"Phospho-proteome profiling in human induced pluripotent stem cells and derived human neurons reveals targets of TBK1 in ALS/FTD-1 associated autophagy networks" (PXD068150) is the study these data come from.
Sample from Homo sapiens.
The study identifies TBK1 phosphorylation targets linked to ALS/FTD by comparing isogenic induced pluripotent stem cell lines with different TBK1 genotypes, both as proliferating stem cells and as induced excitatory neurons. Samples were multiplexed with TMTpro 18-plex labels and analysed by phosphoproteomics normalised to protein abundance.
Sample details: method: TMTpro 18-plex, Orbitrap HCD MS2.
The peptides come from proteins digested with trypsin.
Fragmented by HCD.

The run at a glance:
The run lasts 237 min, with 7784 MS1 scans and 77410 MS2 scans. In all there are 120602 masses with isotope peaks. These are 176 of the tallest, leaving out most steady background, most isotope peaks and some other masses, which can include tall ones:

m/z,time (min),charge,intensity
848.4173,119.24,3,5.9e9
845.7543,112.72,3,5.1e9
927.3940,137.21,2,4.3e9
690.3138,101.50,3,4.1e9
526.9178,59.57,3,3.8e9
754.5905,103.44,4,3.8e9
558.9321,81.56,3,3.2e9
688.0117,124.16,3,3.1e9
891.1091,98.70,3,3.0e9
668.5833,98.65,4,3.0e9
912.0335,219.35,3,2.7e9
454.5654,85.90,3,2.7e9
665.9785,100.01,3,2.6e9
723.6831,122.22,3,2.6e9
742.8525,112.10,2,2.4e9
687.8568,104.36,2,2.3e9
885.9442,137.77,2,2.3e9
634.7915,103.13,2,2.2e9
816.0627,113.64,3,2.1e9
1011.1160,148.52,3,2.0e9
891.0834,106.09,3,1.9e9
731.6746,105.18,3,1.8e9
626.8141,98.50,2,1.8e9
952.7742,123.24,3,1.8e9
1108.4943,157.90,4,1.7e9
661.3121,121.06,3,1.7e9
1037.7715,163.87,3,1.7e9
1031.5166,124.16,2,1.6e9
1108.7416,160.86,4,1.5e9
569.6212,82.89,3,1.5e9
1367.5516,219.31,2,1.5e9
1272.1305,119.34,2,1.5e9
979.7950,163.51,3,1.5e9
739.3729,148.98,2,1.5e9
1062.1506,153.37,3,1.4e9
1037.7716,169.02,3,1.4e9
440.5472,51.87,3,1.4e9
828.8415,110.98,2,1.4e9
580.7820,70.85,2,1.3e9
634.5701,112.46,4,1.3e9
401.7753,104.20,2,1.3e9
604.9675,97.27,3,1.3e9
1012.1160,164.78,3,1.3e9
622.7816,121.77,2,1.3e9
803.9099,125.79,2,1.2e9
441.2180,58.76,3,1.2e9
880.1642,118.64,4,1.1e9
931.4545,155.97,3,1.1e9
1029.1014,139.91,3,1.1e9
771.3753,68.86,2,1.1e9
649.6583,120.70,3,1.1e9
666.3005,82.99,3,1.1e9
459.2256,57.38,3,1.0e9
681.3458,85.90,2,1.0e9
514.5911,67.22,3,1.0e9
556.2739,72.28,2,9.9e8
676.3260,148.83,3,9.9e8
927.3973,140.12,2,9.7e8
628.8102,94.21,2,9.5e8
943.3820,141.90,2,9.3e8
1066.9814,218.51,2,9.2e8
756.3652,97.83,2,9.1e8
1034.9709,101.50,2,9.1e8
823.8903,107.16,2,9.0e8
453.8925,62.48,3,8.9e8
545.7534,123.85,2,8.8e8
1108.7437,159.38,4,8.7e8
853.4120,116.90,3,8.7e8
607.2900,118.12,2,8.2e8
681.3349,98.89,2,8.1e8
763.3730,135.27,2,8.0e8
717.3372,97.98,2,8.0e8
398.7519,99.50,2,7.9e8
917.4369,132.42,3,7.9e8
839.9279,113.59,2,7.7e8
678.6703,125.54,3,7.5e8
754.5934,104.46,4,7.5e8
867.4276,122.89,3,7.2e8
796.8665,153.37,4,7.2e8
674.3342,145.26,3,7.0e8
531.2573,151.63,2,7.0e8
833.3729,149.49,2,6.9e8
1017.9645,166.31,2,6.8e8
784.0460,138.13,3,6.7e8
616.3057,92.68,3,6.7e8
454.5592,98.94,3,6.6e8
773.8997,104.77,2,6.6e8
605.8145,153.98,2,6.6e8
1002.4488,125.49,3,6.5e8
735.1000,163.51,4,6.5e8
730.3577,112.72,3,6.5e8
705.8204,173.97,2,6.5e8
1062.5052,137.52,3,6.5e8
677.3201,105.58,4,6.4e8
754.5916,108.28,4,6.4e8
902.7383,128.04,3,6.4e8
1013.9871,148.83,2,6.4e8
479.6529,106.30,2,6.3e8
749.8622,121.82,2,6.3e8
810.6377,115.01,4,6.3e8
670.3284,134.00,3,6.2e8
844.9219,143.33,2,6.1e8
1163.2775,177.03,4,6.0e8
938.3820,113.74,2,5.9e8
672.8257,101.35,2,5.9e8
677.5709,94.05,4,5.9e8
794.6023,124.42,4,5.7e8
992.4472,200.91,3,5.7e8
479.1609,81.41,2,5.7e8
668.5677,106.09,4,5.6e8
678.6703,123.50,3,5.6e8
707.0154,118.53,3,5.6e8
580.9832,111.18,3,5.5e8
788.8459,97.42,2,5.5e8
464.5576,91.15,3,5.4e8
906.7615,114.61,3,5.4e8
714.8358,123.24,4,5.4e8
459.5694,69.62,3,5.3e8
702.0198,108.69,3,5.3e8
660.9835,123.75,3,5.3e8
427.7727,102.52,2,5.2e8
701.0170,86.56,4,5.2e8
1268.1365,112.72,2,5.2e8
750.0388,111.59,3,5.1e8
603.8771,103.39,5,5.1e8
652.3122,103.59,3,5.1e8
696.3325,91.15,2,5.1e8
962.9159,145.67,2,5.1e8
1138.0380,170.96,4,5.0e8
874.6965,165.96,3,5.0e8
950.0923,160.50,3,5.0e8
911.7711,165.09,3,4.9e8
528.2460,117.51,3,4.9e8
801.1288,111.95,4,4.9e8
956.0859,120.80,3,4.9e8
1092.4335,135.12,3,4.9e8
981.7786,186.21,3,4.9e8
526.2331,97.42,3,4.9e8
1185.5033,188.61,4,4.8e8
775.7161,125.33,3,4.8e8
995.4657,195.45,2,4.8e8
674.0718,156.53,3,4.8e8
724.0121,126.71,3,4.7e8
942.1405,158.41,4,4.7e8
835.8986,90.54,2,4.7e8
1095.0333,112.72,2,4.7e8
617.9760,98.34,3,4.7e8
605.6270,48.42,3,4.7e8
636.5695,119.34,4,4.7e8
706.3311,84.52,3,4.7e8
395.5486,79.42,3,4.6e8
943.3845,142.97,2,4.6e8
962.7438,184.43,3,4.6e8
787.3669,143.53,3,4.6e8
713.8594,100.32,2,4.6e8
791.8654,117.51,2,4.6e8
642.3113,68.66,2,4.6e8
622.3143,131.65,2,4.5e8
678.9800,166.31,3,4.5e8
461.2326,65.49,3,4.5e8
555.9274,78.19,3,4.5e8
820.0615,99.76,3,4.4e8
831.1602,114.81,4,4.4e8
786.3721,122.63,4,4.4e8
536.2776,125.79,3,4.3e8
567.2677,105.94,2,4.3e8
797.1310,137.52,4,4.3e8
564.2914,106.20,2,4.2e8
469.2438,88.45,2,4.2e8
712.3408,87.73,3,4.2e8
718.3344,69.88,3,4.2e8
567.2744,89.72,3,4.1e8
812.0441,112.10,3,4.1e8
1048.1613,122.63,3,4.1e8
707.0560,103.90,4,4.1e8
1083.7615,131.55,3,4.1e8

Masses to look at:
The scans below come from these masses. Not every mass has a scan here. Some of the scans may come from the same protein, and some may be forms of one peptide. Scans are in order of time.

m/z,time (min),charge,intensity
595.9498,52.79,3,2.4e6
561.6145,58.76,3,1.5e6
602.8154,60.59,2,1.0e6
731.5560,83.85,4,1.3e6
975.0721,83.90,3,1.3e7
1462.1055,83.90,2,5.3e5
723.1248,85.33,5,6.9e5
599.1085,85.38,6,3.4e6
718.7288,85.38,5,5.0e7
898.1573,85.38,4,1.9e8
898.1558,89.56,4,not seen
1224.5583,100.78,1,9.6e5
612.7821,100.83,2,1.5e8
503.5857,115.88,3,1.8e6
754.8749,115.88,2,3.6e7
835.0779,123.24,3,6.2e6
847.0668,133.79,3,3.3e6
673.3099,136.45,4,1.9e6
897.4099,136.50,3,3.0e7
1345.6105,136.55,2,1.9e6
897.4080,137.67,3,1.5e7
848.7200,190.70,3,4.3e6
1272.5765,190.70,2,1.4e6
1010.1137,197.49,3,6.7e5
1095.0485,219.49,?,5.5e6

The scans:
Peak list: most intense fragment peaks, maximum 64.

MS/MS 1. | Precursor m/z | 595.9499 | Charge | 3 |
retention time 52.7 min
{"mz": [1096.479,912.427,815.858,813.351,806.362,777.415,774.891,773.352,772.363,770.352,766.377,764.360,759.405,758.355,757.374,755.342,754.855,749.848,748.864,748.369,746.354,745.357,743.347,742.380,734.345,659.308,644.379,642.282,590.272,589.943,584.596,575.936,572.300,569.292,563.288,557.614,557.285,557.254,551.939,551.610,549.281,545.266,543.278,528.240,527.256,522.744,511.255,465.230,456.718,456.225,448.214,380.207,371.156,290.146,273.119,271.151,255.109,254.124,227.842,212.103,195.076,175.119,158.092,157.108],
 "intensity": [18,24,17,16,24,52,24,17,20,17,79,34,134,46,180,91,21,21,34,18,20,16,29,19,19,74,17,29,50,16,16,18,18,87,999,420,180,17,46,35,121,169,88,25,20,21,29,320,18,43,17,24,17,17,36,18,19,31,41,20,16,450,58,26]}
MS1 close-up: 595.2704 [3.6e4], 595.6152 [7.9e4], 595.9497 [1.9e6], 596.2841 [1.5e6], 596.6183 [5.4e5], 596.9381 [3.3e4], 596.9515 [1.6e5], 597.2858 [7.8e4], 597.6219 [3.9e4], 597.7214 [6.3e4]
Assignments: 157.108 y(1)-H2O | 158.092 y(1)-NH3 | 175.119 y(1) | 212.103 internal NP | 271.151 internal NR | 273.119 y(2)-NH3 | 290.146 y(2) | 371.156 internal PSAD | 380.207 b(4)-H3PO4++ | 448.214 y(4) | 456.225 y(8)-H2O++ | 456.718 y(8)-NH3++ | 465.230 y(8)++ | 522.744 y(9)++ | 527.256 y(5)-H2O | 528.240 y(5)-NH3 | 545.266 y(5) | 557.254 y(10)-H3PO4++ | 563.288 precursor-H3PO4+++ | 572.300 b(7)-H3PO4++ | 589.943 precursor-H2O+++ | 590.272 precursor-NH3+++ | 642.282 y(6)-NH3 | 644.379 b(3)-H3PO4 | 659.308 y(6) | 757.374 b(11)-H3PO4++ | 759.405 b(4)-H3PO4 | 806.362 b(11)++ | 912.427 y(8)-NH3
Hits: {"[+304.2071]-RNS[+79.9663]DNRNPSADR": "99%"}

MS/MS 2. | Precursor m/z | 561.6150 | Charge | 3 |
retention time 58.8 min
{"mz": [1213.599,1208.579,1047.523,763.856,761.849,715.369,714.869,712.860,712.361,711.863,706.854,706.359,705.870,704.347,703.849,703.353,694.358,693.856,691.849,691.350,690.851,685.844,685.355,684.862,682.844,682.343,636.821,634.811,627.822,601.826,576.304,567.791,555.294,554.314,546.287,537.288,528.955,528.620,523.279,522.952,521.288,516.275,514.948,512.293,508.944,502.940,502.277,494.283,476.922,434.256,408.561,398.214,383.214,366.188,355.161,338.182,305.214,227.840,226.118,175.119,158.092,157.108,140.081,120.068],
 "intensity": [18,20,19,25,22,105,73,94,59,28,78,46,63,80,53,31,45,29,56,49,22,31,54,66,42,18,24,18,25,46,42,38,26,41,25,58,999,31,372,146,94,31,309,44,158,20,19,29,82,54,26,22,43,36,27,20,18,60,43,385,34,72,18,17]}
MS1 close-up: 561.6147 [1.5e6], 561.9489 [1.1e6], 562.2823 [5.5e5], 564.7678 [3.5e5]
Assignments: 157.108 y(1)-H2O | 158.092 y(1)-NH3 | 175.119 y(1) | 305.214 cleaved tag | 355.161 internal PQE | 434.256 b(1) | 516.275 b(6)++ | 521.288 b(2) | 528.955 precursor-H3PO4+++ | 554.314 y(5)-H3PO4 | 576.304 y(10)-H3PO4++ | 627.822 b(9)-H3PO4++ | 705.870 b(10)-H3PO4++
Hits: {"[+304.2071]-ESPQERPGS[+79.9663]RR": "98%"}

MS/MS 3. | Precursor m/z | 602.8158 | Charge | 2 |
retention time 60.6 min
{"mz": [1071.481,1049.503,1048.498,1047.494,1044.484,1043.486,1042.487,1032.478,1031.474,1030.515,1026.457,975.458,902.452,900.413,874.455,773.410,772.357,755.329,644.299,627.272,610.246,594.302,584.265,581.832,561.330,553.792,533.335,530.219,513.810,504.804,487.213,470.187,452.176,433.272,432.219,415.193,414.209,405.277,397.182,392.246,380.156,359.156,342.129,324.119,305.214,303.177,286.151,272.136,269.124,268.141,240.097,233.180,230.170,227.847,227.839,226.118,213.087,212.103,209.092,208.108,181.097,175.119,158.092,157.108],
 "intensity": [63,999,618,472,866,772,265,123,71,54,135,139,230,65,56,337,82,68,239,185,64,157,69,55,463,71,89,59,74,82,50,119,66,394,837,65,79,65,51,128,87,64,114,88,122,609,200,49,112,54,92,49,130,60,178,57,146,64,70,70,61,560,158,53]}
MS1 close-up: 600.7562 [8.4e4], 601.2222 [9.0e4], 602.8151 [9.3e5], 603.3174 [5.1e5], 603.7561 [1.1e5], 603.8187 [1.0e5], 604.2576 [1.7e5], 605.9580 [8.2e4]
Assignments: 157.108 y(1)-H2O | 158.092 y(1)-NH3 | 175.119 y(1) | 213.087 internal PD | 226.118 internal QP | 286.151 y(2)-NH3 | 303.177 y(2) | 305.214 cleaved tag | 324.119 internal PDE-H2O | 342.129 internal PDE | 405.277 a(1) | 414.209 y(3)-H2O | 415.193 y(3)-NH3 | 432.219 y(3) | 433.272 b(1) | 470.187 internal QPDE | 530.219 y(4)-NH3 | 533.335 a(2) | 561.330 b(2) | 594.302 precursor-NH3++ | 627.272 y(5)-NH3 | 644.299 y(5) | 755.329 y(6)-NH3 | 772.357 y(6) | 773.410 b(4) | 874.455 a(5) | 902.452 b(5) | 1030.515 b(6)
Hits: {"[+304.2071]-QQPDEQR": "98%"}

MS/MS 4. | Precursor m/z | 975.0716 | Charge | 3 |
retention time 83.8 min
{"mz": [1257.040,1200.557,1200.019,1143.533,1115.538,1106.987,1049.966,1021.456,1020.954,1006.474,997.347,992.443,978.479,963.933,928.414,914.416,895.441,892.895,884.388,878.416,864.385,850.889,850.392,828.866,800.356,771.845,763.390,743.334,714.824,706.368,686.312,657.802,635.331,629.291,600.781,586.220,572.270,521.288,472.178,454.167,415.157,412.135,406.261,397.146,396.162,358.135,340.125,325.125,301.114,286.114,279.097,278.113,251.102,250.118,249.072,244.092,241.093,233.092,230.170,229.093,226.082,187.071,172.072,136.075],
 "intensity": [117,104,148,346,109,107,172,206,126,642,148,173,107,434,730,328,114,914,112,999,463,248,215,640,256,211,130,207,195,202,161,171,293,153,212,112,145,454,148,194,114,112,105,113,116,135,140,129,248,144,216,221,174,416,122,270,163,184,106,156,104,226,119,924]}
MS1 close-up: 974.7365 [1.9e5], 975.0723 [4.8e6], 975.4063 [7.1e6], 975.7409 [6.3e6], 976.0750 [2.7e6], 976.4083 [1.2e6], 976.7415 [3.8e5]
Assignments: 136.075 immonium Y | 172.072 internal GGG | 187.071 internal GE | 229.093 internal GGGG | 244.092 internal DQ | 249.072 y(2) | 250.118 internal NY-CO | 251.102 internal YD-CO | 278.113 internal NY | 279.097 internal YD | 301.114 internal DNA | 358.135 internal DNAG | 406.261 b(1) | 412.135 y(3) | 521.288 b(2) | 572.270 b(8)++ | 600.781 b(9)++ | 629.291 b(10)++ | 635.331 b(3) | 657.802 b(11)++ | 686.312 b(12)++ | 706.368 b(4) | 714.824 b(13)++ | 743.334 b(14)++ | 763.390 b(5) | 771.845 b(15)++ | 800.356 b(16)++ | 828.866 b(17)++ | 864.385 b(18)++ | 878.416 b(6) | 884.388 b(19)-NH3++ | 892.895 b(19)++ | 928.414 b(20)++ | 963.933 b(21)++ | 978.479 a(7) | 992.443 b(22)++ | 997.347 y(11) | 1006.474 b(7) | 1020.954 b(23)++ | 1021.456 b(23)++ 13C | 1115.538 a(8) | 1143.533 b(8) | 1200.557 b(9)
Hits: {"[+304.2071]-TDNAGDQHGGGGGGGGGAGAAGGGGGGENYDD": "99%"}

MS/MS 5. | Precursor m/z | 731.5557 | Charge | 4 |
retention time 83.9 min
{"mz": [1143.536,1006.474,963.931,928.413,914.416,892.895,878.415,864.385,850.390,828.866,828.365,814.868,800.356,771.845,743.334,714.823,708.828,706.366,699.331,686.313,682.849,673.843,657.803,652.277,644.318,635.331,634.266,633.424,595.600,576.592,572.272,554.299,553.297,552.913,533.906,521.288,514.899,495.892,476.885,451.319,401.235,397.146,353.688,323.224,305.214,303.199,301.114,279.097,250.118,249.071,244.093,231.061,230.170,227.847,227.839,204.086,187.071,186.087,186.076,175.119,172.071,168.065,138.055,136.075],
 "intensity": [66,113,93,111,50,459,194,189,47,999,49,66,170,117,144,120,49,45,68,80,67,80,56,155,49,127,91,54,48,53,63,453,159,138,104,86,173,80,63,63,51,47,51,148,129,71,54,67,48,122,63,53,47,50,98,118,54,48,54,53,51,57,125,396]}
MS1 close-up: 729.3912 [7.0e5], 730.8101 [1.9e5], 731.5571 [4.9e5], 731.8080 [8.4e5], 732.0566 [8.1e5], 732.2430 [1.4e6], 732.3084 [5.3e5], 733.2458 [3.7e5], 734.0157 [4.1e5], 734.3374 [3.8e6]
The same neutral mass as scan 4, at another charge and at about the same time. Recurring here: that scan's b(15)++, b(16)++, b(17)++, b(18)++, b(19)++, b(20)++, b(21)++ and y(2).
Assignments: 136.075 immonium Y | 172.071 internal GGG | 186.087 internal NA | 187.071 internal GE | 231.061 y(2)-H2O | 244.093 internal DQ | 249.071 y(2) | 279.097 internal YD | 301.114 internal DNA | 305.214 cleaved tag | 521.288 b(2) | 572.272 b(8)++ | 635.331 b(3) | 657.803 b(11)++ | 686.313 b(12)++ | 706.366 b(4) | 714.823 b(13)++ | 743.334 b(14)++ | 771.845 b(15)++ | 800.356 b(16)++ | 828.866 b(17)++ | 864.385 b(18)++ | 878.415 b(6) | 892.895 b(19)++ | 928.413 b(20)++ | 963.931 b(21)++ | 1006.474 b(7) | 1143.536 b(8)
Hits: {"[+304.2071]-TDNAGDQHGGGGGGGGGAGAAGGGGGGENYDD": "99%"}

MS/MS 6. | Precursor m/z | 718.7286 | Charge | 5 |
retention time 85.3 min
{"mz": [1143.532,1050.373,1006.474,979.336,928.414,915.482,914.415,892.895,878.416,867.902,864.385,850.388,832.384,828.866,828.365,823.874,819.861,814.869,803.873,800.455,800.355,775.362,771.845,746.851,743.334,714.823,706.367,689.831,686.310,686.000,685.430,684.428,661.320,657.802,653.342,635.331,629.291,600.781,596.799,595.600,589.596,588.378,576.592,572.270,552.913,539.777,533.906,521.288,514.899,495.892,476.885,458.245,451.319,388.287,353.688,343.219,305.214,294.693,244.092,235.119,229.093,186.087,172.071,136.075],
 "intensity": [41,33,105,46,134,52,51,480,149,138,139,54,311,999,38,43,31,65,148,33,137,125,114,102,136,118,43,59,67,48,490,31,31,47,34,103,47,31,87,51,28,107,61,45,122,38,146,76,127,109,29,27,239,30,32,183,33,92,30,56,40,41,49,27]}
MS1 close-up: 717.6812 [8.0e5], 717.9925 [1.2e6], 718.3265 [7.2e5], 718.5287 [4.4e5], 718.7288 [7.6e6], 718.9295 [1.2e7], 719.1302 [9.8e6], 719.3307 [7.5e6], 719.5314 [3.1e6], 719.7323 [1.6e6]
Against scan 5, this peptide measures about 666.41 Da heavier. Recurring here: scan 5's b(13)++, b(14)++, b(15)++, b(16)++, b(17)++, b(18)++, b(19)++ and b(20)++. Shifted by that mass: that scan's y(2) to 915.482 (y(5) here).
Assignments: 136.075 immonium Y | 172.071 internal GGG | 186.087 internal NA | 229.093 internal GGGG | 235.119 internal PH | 244.092 internal DQ | 294.693 y(2)++ | 305.214 cleaved tag | 343.219 y(3)++ | 451.319 y(1) | 458.245 y(5)++ | 521.288 b(2) | 539.777 y(6)++ | 572.270 b(8)++ | 588.378 y(2) | 596.799 y(7)++ | 600.781 b(9)++ | 629.291 b(10)++ | 635.331 b(3) | 657.802 b(11)++ | 661.320 y(8)++ | 685.430 y(3) | 686.310 b(12)++ | 689.831 y(9)++ | 706.367 b(4) | 714.823 b(13)++ | 743.334 b(14)++ | 746.851 y(11)++ | 771.845 b(15)++ | 775.362 y(12)++ | 800.355 b(16)++ | 800.455 y(4) | 803.873 y(13)++ | 819.861 b(17)-H2O++ | 823.874 y(14)-NH3++ | 828.866 b(17)++ | 832.384 y(14)++ | 864.385 b(18)++ | 867.902 y(15)++ | 878.416 b(6) | 892.895 b(19)++ | 915.482 y(5) | 928.414 b(20)++ | 1006.474 b(7) | 1143.532 b(8)
Hits: {"[+304.2071]-TDNAGDQHGGGGGGGGGAGAAGGGGGGENYDDPHK[+304.2071]": "99%"}

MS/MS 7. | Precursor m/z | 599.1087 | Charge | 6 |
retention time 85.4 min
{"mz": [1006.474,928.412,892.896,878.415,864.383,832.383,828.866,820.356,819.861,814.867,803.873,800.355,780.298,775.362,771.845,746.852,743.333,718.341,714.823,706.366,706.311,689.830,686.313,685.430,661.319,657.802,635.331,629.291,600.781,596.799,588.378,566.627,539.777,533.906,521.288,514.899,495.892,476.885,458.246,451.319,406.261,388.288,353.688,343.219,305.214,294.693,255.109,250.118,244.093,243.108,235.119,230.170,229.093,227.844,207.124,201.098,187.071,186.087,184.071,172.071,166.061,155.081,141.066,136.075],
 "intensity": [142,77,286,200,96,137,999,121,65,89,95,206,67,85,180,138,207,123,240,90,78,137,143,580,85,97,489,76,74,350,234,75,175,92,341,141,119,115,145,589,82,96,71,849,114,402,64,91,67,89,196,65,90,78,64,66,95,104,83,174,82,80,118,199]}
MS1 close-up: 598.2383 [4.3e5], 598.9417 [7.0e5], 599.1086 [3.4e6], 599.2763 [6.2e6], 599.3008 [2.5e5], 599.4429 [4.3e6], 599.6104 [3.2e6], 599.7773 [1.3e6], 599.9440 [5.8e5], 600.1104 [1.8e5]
Same neutral mass as scan 6, at another charge and at about the same time. The peaks in common include scan 6's y(6)++, y(7)++, y(8)++, y(9)++, y(11)++, y(12)++, y(13)++ and y(14)++.
Assignments: 136.075 immonium Y | 172.071 internal GGG | 186.087 internal NA | 187.071 internal GE | 207.124 internal PH-CO | 229.093 internal GGGG | 235.119 internal PH | 243.108 internal NAG | 244.093 internal DQ | 294.693 y(2)++ | 305.214 cleaved tag | 343.219 y(3)++ | 406.261 b(1) | 451.319 y(1) | 458.246 y(5)++ | 521.288 b(2) | 539.777 y(6)++ | 588.378 y(2) | 596.799 y(7)++ | 600.781 b(9)++ | 629.291 b(10)++ | 635.331 b(3) | 657.802 b(11)++ | 661.319 y(8)++ | 685.430 y(3) | 686.313 b(12)++ | 689.830 y(9)++ | 706.311 b(13)-NH3++ | 706.366 b(4) | 714.823 b(13)++ | 718.341 y(10)++ | 743.333 b(14)++ | 746.852 y(11)++ | 771.845 b(15)++ | 775.362 y(12)++ | 800.355 b(16)++ | 803.873 y(13)++ | 819.861 b(17)-H2O++ | 820.356 b(17)-NH3++ | 828.866 b(17)++ | 832.383 y(14)++ | 864.383 b(18)++ | 878.415 b(6) | 892.896 b(19)++ | 928.412 b(20)++ | 1006.474 b(7)
Hits: {"[+304.2071]-TDNAGDQHGGGGGGGGGAGAAGGGGGGENYDDPHK[+304.2071]": "99%"}

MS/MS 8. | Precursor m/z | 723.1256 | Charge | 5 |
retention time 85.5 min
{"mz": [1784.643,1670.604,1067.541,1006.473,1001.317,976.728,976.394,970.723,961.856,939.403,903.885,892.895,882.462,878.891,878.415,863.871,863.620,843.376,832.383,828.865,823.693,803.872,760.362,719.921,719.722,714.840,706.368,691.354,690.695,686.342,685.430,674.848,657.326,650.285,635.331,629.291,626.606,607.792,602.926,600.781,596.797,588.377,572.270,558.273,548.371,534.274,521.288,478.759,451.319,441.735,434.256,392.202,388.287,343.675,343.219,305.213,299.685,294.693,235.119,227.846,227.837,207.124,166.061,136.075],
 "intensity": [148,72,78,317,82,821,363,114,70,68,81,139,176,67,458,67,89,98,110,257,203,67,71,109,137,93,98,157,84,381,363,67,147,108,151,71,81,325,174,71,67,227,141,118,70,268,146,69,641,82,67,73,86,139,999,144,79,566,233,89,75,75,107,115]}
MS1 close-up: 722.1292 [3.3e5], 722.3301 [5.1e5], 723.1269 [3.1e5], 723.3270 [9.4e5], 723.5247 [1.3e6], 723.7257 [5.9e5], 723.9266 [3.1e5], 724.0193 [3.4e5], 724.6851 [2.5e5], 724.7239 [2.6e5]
Assignments: 136.075 immonium Y | 207.124 internal PH-CO | 235.119 internal PH | 294.693 y(2)++ | 305.213 cleaved tag | 343.219 y(3)++ | 451.319 y(1) | 521.288 b(2) | 572.270 b(8)++ | 588.377 y(2) | 600.781 b(9)++ | 607.792 y(7)++ | 629.291 b(10)++ | 635.331 b(3) | 685.430 y(3) | 706.368 b(4) | 719.722 precursor-NH3^5 | 719.921 precursor-NH3^5 13C | 823.693 y(27)+++ | 828.865 b(17)++ | 843.376 y(14)++ | 878.415 b(6) | 878.891 y(15)++ | 892.895 b(19)++ | 1006.473 b(7)
Hits: {"[+304.2071]-TDNAGDQHGGGGGGGGGAGAAGGGGGGENYDDPHK[+304.2071] and a sodium ion in place of a proton (+21.982 Da), position not fixed by the fragments": "40%", "other": "60%"}

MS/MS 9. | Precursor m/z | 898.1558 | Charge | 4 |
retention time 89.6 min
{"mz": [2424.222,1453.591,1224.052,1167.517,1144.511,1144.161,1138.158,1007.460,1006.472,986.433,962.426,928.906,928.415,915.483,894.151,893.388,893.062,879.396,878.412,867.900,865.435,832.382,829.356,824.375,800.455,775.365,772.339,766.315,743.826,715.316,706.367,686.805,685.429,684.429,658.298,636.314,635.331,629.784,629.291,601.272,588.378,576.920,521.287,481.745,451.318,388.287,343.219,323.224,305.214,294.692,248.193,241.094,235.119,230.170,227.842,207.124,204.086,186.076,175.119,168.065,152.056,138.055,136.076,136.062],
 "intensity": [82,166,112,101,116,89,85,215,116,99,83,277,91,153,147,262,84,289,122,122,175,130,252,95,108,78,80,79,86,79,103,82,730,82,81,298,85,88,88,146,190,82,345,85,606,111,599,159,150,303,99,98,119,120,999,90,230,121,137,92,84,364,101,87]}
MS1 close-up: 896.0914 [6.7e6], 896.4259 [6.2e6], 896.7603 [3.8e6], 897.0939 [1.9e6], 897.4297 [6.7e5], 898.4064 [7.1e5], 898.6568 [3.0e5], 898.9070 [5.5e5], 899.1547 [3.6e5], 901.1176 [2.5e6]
Same neutral mass as scan 6, in a different charge state, but 4 min later. Shared peaks include that scan's y(2)++, y(3), y(3)++, y(4), y(5), y(12)++, y(14)++ and y(15)++.
Assignments: 136.076 immonium Y | 294.692 y(2)++ | 305.214 cleaved tag | 343.219 y(3)++ | 451.318 y(1) | 521.287 b(2) | 588.378 y(2) | 629.291 b(10)++ | 635.331 b(3) | 685.429 y(3) | 706.367 b(4) | 775.365 y(12)++ | 800.455 y(4) | 832.382 y(14)++ | 867.900 y(15)++ | 878.412 b(6) | 915.483 y(5) | 928.415 b(20)++ | 1006.472 b(7) | 1224.052 y(27)++
Hits: {"[+304.2071]-TDNAGDQHGGGGGGGGGAGAAGGGGGGENYDDPHK[+304.2071]": "90%"}

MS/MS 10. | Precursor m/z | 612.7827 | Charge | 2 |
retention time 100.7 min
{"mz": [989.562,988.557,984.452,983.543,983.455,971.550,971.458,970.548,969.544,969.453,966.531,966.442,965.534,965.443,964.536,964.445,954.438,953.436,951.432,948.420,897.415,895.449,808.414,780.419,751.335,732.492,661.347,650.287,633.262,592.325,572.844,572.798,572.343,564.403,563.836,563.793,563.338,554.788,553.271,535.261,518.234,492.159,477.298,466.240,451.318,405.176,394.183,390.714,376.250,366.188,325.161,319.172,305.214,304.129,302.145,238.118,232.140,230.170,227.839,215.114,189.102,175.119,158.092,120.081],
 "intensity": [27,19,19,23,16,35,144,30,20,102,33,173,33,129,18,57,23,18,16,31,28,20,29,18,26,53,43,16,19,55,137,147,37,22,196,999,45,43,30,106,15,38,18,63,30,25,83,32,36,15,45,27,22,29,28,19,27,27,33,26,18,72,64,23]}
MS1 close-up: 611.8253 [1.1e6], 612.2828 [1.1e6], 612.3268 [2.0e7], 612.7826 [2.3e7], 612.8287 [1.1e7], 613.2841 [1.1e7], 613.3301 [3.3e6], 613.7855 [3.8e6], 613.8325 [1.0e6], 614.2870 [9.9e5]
Assignments: 120.081 immonium F | 158.092 y(1)-NH3 | 175.119 y(1) | 215.114 y(2)-NH3 | 232.140 y(2) | 302.145 y(3)-NH3 | 305.214 cleaved tag | 319.172 y(3) | 376.250 b(1) | 466.240 y(4) | 477.298 b(2) | 535.261 y(5)-H3PO4 | 563.793 precursor-H3PO4++ | 592.325 b(3) | 650.287 y(6)-H3PO4 | 661.347 b(4)-H3PO4 | 751.335 y(7)-H3PO4 | 808.414 b(5)-H3PO4 | 895.449 b(6)-H3PO4
Hits: {"[+304.2071]-ATDS[+79.9663]FSGR": "99%"}

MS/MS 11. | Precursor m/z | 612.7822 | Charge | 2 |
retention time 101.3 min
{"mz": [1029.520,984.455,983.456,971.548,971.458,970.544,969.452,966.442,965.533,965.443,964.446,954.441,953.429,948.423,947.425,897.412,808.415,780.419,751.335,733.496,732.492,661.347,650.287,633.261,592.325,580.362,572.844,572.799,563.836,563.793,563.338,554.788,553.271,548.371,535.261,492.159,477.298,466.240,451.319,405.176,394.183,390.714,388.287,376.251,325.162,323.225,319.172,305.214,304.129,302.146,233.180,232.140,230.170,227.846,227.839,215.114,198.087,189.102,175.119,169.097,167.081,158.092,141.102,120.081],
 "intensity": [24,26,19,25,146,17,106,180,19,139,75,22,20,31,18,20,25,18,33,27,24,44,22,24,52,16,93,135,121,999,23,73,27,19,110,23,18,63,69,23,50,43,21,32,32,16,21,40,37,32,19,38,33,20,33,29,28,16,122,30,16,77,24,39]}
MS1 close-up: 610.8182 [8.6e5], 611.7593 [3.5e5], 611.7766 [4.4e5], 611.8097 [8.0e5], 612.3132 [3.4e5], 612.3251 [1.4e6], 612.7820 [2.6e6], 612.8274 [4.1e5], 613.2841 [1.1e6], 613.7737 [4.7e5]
The same precursor as scan 10. Recurring here: that scan's b(1), b(2), b(3), y(1), y(2), y(3) and y(4).
Assignments: 120.081 immonium F | 158.092 y(1)-NH3 | 175.119 y(1) | 215.114 y(2)-NH3 | 232.140 y(2) | 302.146 y(3)-NH3 | 305.214 cleaved tag | 319.172 y(3) | 376.251 b(1) | 466.240 y(4) | 477.298 b(2) | 535.261 y(5)-H3PO4 | 563.793 precursor-H3PO4++ | 592.325 b(3) | 650.287 y(6)-H3PO4 | 661.347 b(4)-H3PO4 | 751.335 y(7)-H3PO4 | 808.415 b(5)-H3PO4
Hits: {"[+304.2071]-ATDS[+79.9663]FSGR": "99%"}

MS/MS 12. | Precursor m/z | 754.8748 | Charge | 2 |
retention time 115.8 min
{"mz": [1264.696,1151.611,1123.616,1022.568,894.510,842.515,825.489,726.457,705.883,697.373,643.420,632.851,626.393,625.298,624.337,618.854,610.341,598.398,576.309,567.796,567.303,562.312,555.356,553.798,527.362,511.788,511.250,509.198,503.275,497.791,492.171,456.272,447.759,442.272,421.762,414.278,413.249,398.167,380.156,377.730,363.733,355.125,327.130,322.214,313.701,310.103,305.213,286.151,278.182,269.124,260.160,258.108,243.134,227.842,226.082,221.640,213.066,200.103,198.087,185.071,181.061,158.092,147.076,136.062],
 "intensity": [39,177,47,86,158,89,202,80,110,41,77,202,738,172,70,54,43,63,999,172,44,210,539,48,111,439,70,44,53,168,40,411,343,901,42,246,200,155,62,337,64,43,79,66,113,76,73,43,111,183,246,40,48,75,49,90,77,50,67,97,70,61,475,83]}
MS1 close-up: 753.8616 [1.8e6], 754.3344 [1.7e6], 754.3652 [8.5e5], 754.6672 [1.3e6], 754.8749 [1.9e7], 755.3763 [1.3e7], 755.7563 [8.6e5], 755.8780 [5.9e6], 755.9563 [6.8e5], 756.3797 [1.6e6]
Assignments: 147.076 y(1) | 200.103 internal AQ | 243.134 y(2)-NH3 | 258.108 internal QE | 260.160 y(2) | 305.213 cleaved tag | 413.249 b(5)++ | 414.278 a(1) | 442.272 b(1) | 447.759 b(6)-H3PO4++ | 511.788 b(7)-H3PO4++ | 527.362 a(2) | 555.356 b(2) | 576.309 b(8)-H3PO4++ | 598.398 a(3) | 625.298 b(8)++ | 626.393 b(3) | 632.851 b(9)-H3PO4++ | 705.883 precursor-H3PO4++ | 825.489 b(5) | 894.510 b(6)-H3PO4 | 1022.568 b(7)-H3PO4 | 1151.611 b(8)-H3PO4 | 1264.696 b(9)-H3PO4
Hits: {"[+304.2071]-HLAQAS[+79.9663]QELQ": "99%"}

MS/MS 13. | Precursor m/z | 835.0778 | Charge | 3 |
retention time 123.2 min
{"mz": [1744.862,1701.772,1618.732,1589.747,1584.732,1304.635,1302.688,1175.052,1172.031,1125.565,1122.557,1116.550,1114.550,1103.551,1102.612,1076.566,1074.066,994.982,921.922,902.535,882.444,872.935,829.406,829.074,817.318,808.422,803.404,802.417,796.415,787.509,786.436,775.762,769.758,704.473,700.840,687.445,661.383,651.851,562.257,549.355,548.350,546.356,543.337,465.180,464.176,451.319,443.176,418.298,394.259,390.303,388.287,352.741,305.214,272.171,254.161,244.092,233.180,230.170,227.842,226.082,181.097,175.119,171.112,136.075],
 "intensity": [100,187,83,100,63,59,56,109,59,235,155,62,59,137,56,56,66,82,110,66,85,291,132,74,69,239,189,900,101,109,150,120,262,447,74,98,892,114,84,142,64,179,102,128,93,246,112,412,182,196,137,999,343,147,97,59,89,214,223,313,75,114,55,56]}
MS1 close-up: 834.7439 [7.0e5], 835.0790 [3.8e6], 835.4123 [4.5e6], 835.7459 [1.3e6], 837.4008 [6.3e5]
Assignments: 244.092 internal QD | 254.161 internal PR | 305.214 cleaved tag | 352.741 y(3)++ | 390.303 a(1) | 394.259 y(4)-H3PO4++ | 418.298 b(1) | 443.176 internal DPTE | 451.319 y(1) | 546.356 b(2) | 651.851 y(9)-H3PO4++ | 661.383 b(3) | 687.445 y(3)-NH3 | 700.840 y(9)++ | 704.473 y(3) | 787.509 y(4)-H3PO4 | 802.417 precursor-H3PO4+++ | 829.074 precursor-H2O+++ | 829.406 precursor-NH3+++ | 872.935 y(13)-H3PO4++ | 902.535 y(5)-H3PO4 | 921.922 y(13)++ | 1102.612 y(7)-H3PO4 | 1103.551 b(7) | 1302.688 y(9)-H3PO4 | 1618.732 b(12) | 1701.772 b(13)-H3PO4 | 1744.862 y(13)-H3PO4
Hits: {"[+304.2071]-IQDPTEDAEAEDT[+79.9663]PRK[+304.2071]": "99%"}

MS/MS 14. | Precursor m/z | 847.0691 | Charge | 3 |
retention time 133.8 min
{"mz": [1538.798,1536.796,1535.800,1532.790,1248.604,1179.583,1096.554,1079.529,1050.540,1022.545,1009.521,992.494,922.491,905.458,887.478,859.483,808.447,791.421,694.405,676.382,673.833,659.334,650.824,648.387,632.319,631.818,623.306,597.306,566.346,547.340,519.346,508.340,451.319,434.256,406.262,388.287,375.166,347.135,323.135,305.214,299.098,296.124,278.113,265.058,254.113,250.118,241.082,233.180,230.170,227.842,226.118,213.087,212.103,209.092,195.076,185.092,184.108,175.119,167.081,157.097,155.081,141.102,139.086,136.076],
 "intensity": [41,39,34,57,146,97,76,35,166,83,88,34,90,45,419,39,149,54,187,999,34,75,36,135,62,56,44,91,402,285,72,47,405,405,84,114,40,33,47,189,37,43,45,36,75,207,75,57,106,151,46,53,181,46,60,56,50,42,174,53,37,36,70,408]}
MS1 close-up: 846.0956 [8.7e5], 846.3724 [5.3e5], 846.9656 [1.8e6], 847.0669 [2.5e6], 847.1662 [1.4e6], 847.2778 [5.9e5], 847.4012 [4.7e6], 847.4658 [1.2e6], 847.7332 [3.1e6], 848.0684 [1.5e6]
Assignments: 136.076 immonium Y | 157.097 internal PS-CO | 167.081 internal PS-H2O | 184.108 internal PN-CO | 185.092 internal PS | 212.103 internal PN | 250.118 internal NY-CO | 265.058 internal S[+79.9663]P | 278.113 internal NY | 305.214 cleaved tag | 375.166 internal PNY | 406.262 a(1) | 434.256 b(1) | 451.319 y(1) | 519.346 a(2) | 547.340 b(2) | 566.346 y(2) | 597.306 y(8)++ | 631.818 y(9)-H3PO4++ | 632.319 y(9)-H3PO4++ 13C | 648.387 a(3) | 676.382 b(3) | 694.405 y(3) | 791.421 y(4)-NH3 | 808.447 y(4) | 859.483 a(5) | 887.478 b(5) | 905.458 y(5)-NH3 | 922.491 y(5) | 992.494 y(6)-NH3 | 1009.521 y(6) | 1022.545 a(6) | 1050.540 b(6) | 1079.529 y(7)-NH3 | 1096.554 y(7) | 1179.583 b(7) | 1248.604 b(8)-H3PO4
Hits: {"[+304.2071]-EIEPNYES[+79.9663]PSSNNQDK[+304.2071]": "99%"}

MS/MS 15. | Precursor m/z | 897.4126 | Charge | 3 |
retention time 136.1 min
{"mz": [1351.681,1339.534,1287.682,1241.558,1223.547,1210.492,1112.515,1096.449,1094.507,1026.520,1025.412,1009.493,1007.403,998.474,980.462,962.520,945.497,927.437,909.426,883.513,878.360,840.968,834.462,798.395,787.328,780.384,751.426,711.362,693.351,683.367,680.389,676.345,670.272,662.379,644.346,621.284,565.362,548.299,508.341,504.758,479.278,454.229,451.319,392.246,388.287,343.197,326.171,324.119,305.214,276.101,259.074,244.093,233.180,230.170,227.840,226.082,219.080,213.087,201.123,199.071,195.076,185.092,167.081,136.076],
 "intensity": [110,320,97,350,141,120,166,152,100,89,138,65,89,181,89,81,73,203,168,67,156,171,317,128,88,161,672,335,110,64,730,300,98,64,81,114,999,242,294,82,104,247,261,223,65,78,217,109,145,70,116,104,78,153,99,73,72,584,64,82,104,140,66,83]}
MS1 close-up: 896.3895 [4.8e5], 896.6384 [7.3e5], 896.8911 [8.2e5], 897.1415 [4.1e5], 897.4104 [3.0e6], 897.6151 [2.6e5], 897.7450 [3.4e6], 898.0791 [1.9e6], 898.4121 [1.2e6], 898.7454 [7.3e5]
Assignments: 136.076 immonium Y | 185.092 internal PD-CO | 213.087 internal PD | 219.080 internal M[+15.9949]A | 226.082 internal NE-H2O | 244.093 internal NE | 276.101 internal QM[+15.9949] | 305.214 cleaved tag | 326.171 internal PDL | 392.246 b(1) | 451.319 y(1) | 454.229 internal PDLQ | 479.278 b(2) | 508.341 y(2) | 548.299 b(3)-H2O | 565.362 y(3) | 644.346 y(10)-CH4SO++ | 662.379 y(4)-H2O | 676.345 y(10)++ | 680.389 y(4) | 711.362 b(4)-H2O | 751.426 y(5) | 798.395 b(5)-H3PO4 | 834.462 y(6)-CH4SO | 878.360 b(5)-H2O | 927.437 b(6)-H3PO4 | 962.520 y(7)-CH4SO | 998.474 b(7)-H3PO4 | 1007.403 b(6)-H2O | 1009.493 y(7)-NH3 | 1025.412 b(6) | 1026.520 y(7) | 1096.449 b(7) | 1112.515 b(8)-H3PO4 | 1210.492 b(8) | 1241.558 b(9)-H3PO4 | 1287.682 y(10)-CH4SO | 1339.534 b(9) | 1351.681 y(10)
Hits: {"[+304.2071]-SSSYS[+79.9663]EANEPDLQM[+15.9949]AN[+0.9840]GGK[+304.2071]": "90%"}

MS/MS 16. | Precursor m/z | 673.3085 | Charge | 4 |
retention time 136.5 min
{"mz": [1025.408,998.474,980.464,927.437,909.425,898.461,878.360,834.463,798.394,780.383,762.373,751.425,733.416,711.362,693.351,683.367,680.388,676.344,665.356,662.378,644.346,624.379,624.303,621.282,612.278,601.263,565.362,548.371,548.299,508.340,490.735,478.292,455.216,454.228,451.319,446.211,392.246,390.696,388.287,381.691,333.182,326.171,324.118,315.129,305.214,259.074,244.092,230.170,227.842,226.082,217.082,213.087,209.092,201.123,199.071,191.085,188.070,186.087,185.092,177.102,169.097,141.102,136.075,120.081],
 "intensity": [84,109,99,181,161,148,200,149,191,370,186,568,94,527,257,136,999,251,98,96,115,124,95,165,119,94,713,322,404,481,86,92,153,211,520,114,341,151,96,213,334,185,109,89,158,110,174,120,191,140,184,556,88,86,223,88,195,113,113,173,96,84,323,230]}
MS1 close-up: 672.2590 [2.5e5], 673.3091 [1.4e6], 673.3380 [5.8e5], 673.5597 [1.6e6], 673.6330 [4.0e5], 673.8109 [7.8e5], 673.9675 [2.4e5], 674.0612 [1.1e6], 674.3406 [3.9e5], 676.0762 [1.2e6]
Same neutral mass as scan 15, at another charge and at about the same time. A modification may sit on another residue here, which would move the fragments between the two sites. The peaks in common include scan 15's b(1), b(6), y(1), y(2), y(3), y(4), y(5) and y(10)++.
Assignments: 136.075 immonium Y | 244.092 internal AN[+0.9840]G | 305.214 cleaved tag | 315.129 internal EAN | 326.171 internal PDL | 392.246 b(1) | 451.319 y(1) | 454.228 internal PDLQ | 455.216 internal EPDL | 508.340 y(2) | 548.299 b(3)-H2O | 565.362 y(3) | 601.263 internal PDLQM[+15.9949] | 644.346 y(10)-CH4SO++ | 662.378 y(4)-H2O | 676.344 y(10)++ | 680.388 y(4) | 751.425 y(5) | 834.463 y(6)-CH4SO | 878.360 b(5)-H2O | 898.461 y(6) | 1025.408 b(6)
Hits: {"[+304.2071]-SSSY[+79.9663]SEANEPDLQM[+15.9949]AN[+0.9840]GGK[+304.2071]": "60%", "other": "40%"}

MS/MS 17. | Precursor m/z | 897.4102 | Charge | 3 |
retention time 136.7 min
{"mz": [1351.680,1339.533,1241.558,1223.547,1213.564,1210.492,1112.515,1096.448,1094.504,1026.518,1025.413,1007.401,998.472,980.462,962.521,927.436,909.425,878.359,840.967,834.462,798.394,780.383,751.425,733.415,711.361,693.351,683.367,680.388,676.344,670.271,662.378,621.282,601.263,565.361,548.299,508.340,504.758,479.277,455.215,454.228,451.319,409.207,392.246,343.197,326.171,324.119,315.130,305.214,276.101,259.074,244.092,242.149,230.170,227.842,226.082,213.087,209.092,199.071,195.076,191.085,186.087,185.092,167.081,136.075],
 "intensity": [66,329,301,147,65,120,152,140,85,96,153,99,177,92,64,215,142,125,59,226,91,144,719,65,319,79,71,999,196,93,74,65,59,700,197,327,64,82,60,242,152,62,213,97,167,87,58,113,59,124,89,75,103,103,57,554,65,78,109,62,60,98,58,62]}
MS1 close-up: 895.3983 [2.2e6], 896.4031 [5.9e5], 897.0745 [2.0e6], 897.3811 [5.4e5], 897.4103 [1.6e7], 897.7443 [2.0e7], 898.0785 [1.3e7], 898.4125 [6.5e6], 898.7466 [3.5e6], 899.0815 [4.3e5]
The same precursor as scan 15. Shared peaks include scan 15's y(1), y(2), y(3), y(4), y(5), y(7), y(10) and y(10)++.
Assignments: 136.075 immonium Y | 185.092 internal PD-CO | 186.087 internal AN | 213.087 internal PD | 226.082 internal NE-H2O | 242.149 internal LQ | 244.092 internal NE | 276.101 internal QM[+15.9949] | 305.214 cleaved tag | 315.130 internal EAN | 326.171 internal PDL | 392.246 b(1) | 451.319 y(1) | 454.228 internal PDLQ | 455.215 internal EPDL | 479.277 b(2) | 508.340 y(2) | 548.299 b(3)-H2O | 565.361 y(3) | 601.263 internal PDLQM[+15.9949] | 662.378 y(4)-H2O | 676.344 y(10)++ | 680.388 y(4) | 711.361 b(4)-H2O | 751.425 y(5) | 798.394 b(5)-H3PO4 | 834.462 y(6)-CH4SO | 878.359 b(5)-H2O | 927.436 b(6)-H3PO4 | 962.521 y(7)-CH4SO | 998.472 b(7)-H3PO4 | 1007.401 b(6)-H2O | 1025.413 b(6) | 1026.518 y(7) | 1096.448 b(7) | 1112.515 b(8)-H3PO4 | 1210.492 b(8) | 1241.558 b(9)-H3PO4 | 1339.533 b(9) | 1351.680 y(10)
Hits: {"[+304.2071]-SSSYS[+79.9663]EANEPDLQM[+15.9949]AN[+0.9840]GGK[+304.2071]": "90%"}

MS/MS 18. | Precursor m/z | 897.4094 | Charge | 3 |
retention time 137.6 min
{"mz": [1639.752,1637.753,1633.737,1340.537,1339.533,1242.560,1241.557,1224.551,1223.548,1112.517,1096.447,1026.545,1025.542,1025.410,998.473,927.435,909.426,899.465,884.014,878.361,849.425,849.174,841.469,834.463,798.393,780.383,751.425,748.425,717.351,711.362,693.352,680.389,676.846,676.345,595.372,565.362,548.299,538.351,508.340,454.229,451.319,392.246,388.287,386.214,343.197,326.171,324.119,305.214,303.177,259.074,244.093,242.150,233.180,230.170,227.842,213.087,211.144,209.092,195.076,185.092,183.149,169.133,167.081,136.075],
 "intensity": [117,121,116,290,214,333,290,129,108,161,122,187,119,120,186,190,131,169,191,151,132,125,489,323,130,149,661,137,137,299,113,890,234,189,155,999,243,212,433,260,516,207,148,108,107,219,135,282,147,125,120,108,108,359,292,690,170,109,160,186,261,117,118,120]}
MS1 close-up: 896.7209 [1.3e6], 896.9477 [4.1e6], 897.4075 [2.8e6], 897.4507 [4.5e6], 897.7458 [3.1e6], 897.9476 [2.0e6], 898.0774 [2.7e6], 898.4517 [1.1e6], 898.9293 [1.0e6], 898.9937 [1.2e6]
Same precursor as scan 17. A modification may sit on another residue here, which would move the fragments between the two sites. Recurring here: scan 17's b(7), b(9), y(1), y(2), y(3), y(4), y(5) and y(10)++.
Assignments: 136.075 immonium Y | 185.092 internal PD-CO | 213.087 internal PD | 242.150 internal LQ | 244.093 internal NE | 305.214 cleaved tag | 326.171 internal PDL | 392.246 b(1) | 451.319 y(1) | 454.229 internal PDLQ | 508.340 y(2) | 548.299 b(3)-H3PO4 | 565.362 y(3) | 676.345 y(10)++ | 676.846 y(10)++ 13C | 680.389 y(4) | 711.362 b(4)-H3PO4 | 751.425 y(5) | 798.393 b(5)-H3PO4 | 834.463 y(6)-CH4SO | 878.361 b(5)-H2O | 927.435 b(6)-H3PO4 | 998.473 b(7)-H3PO4 | 1025.410 b(6) | 1096.447 b(7) | 1112.517 b(8)-H3PO4 | 1241.557 b(9)-H3PO4 | 1242.560 b(9)-H3PO4 13C | 1339.533 b(9) | 1340.537 b(9) 13C
Hits: {"[+304.2071]-SSS[+79.9663]YSEANEPDLQM[+15.9949]AN[+0.9840]GGK[+304.2071]": "90%"}

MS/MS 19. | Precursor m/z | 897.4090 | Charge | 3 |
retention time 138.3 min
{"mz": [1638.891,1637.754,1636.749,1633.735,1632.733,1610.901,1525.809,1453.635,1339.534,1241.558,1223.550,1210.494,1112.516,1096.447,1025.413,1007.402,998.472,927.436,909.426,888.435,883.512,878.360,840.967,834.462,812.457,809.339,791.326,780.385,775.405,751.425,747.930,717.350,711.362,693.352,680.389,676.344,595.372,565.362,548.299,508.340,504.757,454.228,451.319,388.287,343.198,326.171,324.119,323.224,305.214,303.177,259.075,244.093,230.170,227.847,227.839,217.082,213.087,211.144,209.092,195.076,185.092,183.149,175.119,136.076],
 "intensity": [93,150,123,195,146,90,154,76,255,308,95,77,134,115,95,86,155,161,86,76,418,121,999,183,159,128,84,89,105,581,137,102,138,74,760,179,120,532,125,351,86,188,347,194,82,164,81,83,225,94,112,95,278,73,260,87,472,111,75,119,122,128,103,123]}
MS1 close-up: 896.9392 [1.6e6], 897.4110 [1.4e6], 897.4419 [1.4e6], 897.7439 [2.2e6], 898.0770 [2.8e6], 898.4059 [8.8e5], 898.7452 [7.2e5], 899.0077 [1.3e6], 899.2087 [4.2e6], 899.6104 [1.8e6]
Same precursor as scan 18. A modification may sit on another residue here, which would move the fragments between the two sites. Recurring here: scan 18's b(7), b(9), y(1), y(2), y(3), y(4), y(5) and y(10)++.
Assignments: 136.076 immonium Y | 185.092 internal PD-CO | 213.087 internal PD | 217.082 internal SE | 244.093 internal NE | 305.214 cleaved tag | 326.171 internal PDL | 451.319 y(1) | 454.228 internal PDLQ | 508.340 y(2) | 548.299 b(3)-H3PO4 | 565.362 y(3) | 676.344 y(10)++ | 680.389 y(4) | 711.362 b(4)-H3PO4 | 751.425 y(5) | 791.326 b(4)-H2O | 809.339 b(4) | 834.462 y(6)-CH4SO | 878.360 b(5)-H2O | 927.436 b(6)-H3PO4 | 998.472 b(7)-H3PO4 | 1007.402 b(6)-H2O | 1025.413 b(6) | 1096.447 b(7) | 1112.516 b(8)-H3PO4 | 1210.494 b(8) | 1241.558 b(9)-H3PO4 | 1339.534 b(9) | 1453.635 b(11)-H3PO4
Hits: {"[+304.2071]-SS[+79.9663]SYSEANEPDLQM[+15.9949]AN[+0.9840]GGK[+304.2071]": "90%"}

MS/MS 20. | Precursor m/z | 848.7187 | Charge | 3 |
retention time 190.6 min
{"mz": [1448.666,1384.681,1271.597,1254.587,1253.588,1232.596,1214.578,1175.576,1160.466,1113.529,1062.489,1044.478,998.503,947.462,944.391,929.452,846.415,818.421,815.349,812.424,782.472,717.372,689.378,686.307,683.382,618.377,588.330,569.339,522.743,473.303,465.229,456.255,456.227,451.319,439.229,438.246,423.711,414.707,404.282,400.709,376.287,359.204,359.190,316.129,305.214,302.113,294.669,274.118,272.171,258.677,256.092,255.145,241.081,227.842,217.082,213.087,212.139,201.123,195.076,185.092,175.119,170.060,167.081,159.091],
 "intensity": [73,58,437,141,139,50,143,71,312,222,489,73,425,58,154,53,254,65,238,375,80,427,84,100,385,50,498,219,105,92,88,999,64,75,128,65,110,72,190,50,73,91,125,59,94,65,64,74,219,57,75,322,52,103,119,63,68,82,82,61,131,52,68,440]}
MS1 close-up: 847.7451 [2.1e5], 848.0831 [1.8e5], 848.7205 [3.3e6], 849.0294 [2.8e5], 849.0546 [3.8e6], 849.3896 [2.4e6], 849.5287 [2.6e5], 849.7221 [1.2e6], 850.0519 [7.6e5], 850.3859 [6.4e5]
Assignments: 159.091 immonium W | 167.081 internal PS-H2O | 175.119 y(1) | 185.092 internal PS | 217.082 internal TD | 255.145 y(2)-NH3 | 272.171 y(2) | 274.118 internal DW-CO | 302.113 internal DW | 305.214 cleaved tag | 316.129 internal WE | 359.204 y(3) | 376.287 a(1) | 404.282 b(1) | 438.246 y(4)-H2O | 439.229 y(4)-NH3 | 456.255 y(4) | 473.303 b(2)-H3PO4 | 569.339 y(5) | 588.330 b(3)-H3PO4 | 683.382 y(6) | 686.307 b(3) | 717.372 b(4)-H3PO4 | 812.424 y(7) | 815.349 b(4) | 846.415 b(5)-H3PO4 | 944.391 b(5) | 947.462 b(6)-H3PO4 | 998.503 y(8) | 1062.489 b(7)-H3PO4 | 1113.529 y(9) | 1160.466 b(7) | 1175.576 b(8)-H3PO4 | 1214.578 y(10) | 1232.596 b(9)-H3PO4 | 1253.588 y(11)-H2O | 1254.587 y(11)-H2O 13C | 1271.597 y(11) | 1384.681 y(12) | 1448.666 b(11)-H3PO4
Hits: {"[+304.2071]-VS[+79.9663]DEETDLGTDWENLPSPR": "99%"}

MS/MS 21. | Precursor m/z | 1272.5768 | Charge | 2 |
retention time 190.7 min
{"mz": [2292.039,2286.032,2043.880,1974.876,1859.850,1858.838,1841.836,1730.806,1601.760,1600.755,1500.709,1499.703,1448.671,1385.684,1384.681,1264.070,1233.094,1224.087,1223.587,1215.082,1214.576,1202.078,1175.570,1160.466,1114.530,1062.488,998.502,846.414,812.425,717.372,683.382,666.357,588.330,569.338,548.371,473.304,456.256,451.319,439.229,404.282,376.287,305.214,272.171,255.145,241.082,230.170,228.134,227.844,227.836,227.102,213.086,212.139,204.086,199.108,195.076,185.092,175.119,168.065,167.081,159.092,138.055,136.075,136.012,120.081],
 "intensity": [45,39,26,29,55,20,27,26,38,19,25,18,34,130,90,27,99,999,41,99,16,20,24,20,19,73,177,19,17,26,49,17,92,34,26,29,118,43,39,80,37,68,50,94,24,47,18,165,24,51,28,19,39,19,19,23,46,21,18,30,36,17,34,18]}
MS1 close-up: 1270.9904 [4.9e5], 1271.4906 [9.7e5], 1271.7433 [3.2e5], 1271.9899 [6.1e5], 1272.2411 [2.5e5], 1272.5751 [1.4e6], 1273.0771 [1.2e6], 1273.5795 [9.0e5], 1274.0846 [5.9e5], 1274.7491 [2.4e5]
The same neutral mass as scan 20, in a different charge state and at about the same time. The peaks in common include that scan's y(2), y(4), y(5), y(6), y(7), y(8), y(10) and y(12).
Assignments: 159.092 immonium W | 175.119 y(1) | 255.145 y(2)-NH3 | 272.171 y(2) | 305.214 cleaved tag | 376.287 a(1) | 404.282 b(1) | 439.229 y(4)-NH3 | 456.256 y(4) | 473.304 b(2)-H3PO4 | 569.338 y(5) | 588.330 b(3)-H3PO4 | 666.357 y(6)-NH3 | 683.382 y(6) | 717.372 b(4)-H3PO4 | 812.425 y(7) | 846.414 b(5)-H3PO4 | 998.502 y(8) | 1062.488 b(7)-H3PO4 | 1160.466 b(7) | 1175.570 b(8)-H3PO4 | 1214.576 y(10) | 1223.587 precursor-H3PO4++ | 1264.070 precursor-NH3++ | 1384.681 y(12) | 1385.684 y(12) 13C | 1448.671 b(11)-H3PO4 | 1499.703 y(13) | 1500.709 y(13) 13C | 1600.755 y(14) | 1858.838 y(16)
Hits: {"[+304.2071]-VS[+79.9663]DEETDLGTDWENLPSPR": "99%"}

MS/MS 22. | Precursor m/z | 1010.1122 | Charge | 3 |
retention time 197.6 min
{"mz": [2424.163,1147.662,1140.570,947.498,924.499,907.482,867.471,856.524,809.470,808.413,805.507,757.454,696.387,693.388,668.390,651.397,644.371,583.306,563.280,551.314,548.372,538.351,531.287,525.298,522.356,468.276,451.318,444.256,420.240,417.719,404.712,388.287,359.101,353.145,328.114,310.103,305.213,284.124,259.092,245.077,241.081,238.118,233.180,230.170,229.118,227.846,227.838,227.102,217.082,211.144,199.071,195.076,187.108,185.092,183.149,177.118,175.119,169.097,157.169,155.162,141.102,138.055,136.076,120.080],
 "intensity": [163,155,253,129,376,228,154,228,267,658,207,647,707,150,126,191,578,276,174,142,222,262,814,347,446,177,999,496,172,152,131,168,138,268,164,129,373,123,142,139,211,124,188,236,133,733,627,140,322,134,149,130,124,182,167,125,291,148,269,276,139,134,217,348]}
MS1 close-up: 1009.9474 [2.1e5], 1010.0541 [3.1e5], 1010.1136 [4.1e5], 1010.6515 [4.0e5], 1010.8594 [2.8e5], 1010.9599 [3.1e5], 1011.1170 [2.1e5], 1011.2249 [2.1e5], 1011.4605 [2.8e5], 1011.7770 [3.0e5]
Assignments: 136.076 immonium Y | 175.119 y(1) | 305.213 cleaved tag | 420.240 b(1) | 444.256 y(4) | 531.287 y(5) | 583.306 b(2) | 644.371 y(6) | 668.390 a(3) | 696.387 b(3) | 757.454 y(7) | 809.470 b(4) | 856.524 y(8) | 924.499 b(5) | 1140.570 b(7)
Hits: {"[+304.2071]-DYILDSEGDS[+79.9663]DDSC[+57.0215]DTVILSPTAR": "40%", "[+304.2071]-DYILDSEGDSDDS[+79.9663]C[+57.0215]DTVILSPTAR": "35%", "[+304.2071]-DYILDSEGDSDDSC[+57.0215]DT[+79.9663]VILSPTAR": "20%", "[+304.2071]-DYILDS[+79.9663]EGDSDDSC[+57.0215]DTVILSPTAR": "5%"}
Positional isomers that this scan does not fully resolve.

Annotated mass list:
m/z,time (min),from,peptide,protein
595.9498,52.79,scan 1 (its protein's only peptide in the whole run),[+304.2071]-RNS[+79.9663]DNRNPSADR,MTUS1 (rests on one peptide)
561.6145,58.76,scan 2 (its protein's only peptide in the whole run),[+304.2071]-ESPQERPGS[+79.9663]RR,DAB2IP (rests on one peptide)
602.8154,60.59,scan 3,[+304.2071]-QQPDEQR,HNRNPL
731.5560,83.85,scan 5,[+304.2071]-TDNAGDQHGGGGGGGGGAGAAGGGGGGENYDD,HNRNPL
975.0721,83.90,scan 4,[+304.2071]-TDNAGDQHGGGGGGGGGAGAAGGGGGGENYDD,HNRNPL
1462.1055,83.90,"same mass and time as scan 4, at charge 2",[+304.2071]-TDNAGDQHGGGGGGGGGAGAAGGGGGGENYDD,HNRNPL
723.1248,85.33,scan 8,"[+304.2071]-TDNAGDQHGGGGGGGGGAGAAGGGGGGENYDDPHK[+304.2071] and a sodium ion in place of a proton (+21.982 Da), position not fixed by the fragments (only a guess)","HNRNPL, if the peptide is right"
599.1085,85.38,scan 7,[+304.2071]-TDNAGDQHGGGGGGGGGAGAAGGGGGGENYDDPHK[+304.2071],HNRNPL
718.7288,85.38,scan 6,[+304.2071]-TDNAGDQHGGGGGGGGGAGAAGGGGGGENYDDPHK[+304.2071],HNRNPL
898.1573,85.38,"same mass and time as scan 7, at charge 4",[+304.2071]-TDNAGDQHGGGGGGGGGAGAAGGGGGGENYDDPHK[+304.2071],HNRNPL
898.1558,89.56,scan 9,[+304.2071]-TDNAGDQHGGGGGGGGGAGAAGGGGGGENYDDPHK[+304.2071],HNRNPL
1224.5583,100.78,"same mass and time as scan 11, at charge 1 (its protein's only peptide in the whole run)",[+304.2071]-ATDS[+79.9663]FSGR,MKNK2 (rests on one peptide)
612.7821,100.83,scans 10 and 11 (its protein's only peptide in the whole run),[+304.2071]-ATDS[+79.9663]FSGR,MKNK2 (rests on one peptide)
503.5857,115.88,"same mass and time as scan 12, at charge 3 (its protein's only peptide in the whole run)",[+304.2071]-HLAQAS[+79.9663]QELQ,PCSK9 (rests on one peptide)
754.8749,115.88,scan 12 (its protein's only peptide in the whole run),[+304.2071]-HLAQAS[+79.9663]QELQ,PCSK9 (rests on one peptide)
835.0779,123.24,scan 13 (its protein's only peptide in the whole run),[+304.2071]-IQDPTEDAEAEDT[+79.9663]PRK[+304.2071],NSD2 (rests on one peptide)
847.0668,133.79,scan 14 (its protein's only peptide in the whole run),[+304.2071]-EIEPNYES[+79.9663]PSSNNQDK[+304.2071],PEAK1 (rests on one peptide)
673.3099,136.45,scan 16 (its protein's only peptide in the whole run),[+304.2071]-SSSY[+79.9663]SEANEPDLQM[+15.9949]AN[+0.9840]GGK[+304.2071] (uncertain),"DAB2IP, if the peptide is right (rests on one peptide)"
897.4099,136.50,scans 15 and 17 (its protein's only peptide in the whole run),[+304.2071]-SSSYS[+79.9663]EANEPDLQM[+15.9949]AN[+0.9840]GGK[+304.2071],DAB2IP (rests on one peptide)
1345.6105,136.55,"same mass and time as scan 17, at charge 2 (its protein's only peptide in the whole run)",[+304.2071]-SSSYS[+79.9663]EANEPDLQM[+15.9949]AN[+0.9840]GGK[+304.2071],DAB2IP (rests on one peptide)
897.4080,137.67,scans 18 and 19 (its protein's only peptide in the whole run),[+304.2071]-SS[+79.9663]SYSEANEPDLQM[+15.9949]AN[+0.9840]GGK[+304.2071],DAB2IP (rests on one peptide)
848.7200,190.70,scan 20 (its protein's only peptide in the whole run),[+304.2071]-VS[+79.9663]DEETDLGTDWENLPSPR,ATG14 (rests on one peptide)
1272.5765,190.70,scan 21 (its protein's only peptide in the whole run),[+304.2071]-VS[+79.9663]DEETDLGTDWENLPSPR,ATG14 (rests on one peptide)
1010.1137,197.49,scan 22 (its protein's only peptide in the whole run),[+304.2071]-DYILDSEGDS[+79.9663]DDSC[+57.0215]DTVILSPTAR (site uncertain),SPRYD3 (rests on one peptide)
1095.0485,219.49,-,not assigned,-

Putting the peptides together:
- Scans 2, 15, 17, 18 and 19: 2 peptides of Disabled homolog 2-interacting protein (DAB2IP, Q5VWQ8). These scans cover residues 42-52 and 726-744 of its 1189 residues. Scan 16 may belong here too.
- Scans 3, 4, 5, 6, 7 and 9: 3 peptides of Heterogeneous nuclear ribonucleoprotein L (HNRNPL, P14866). These scans cover residues 20-26 and 63-97 of its 589 residues. Scan 8 may belong here too.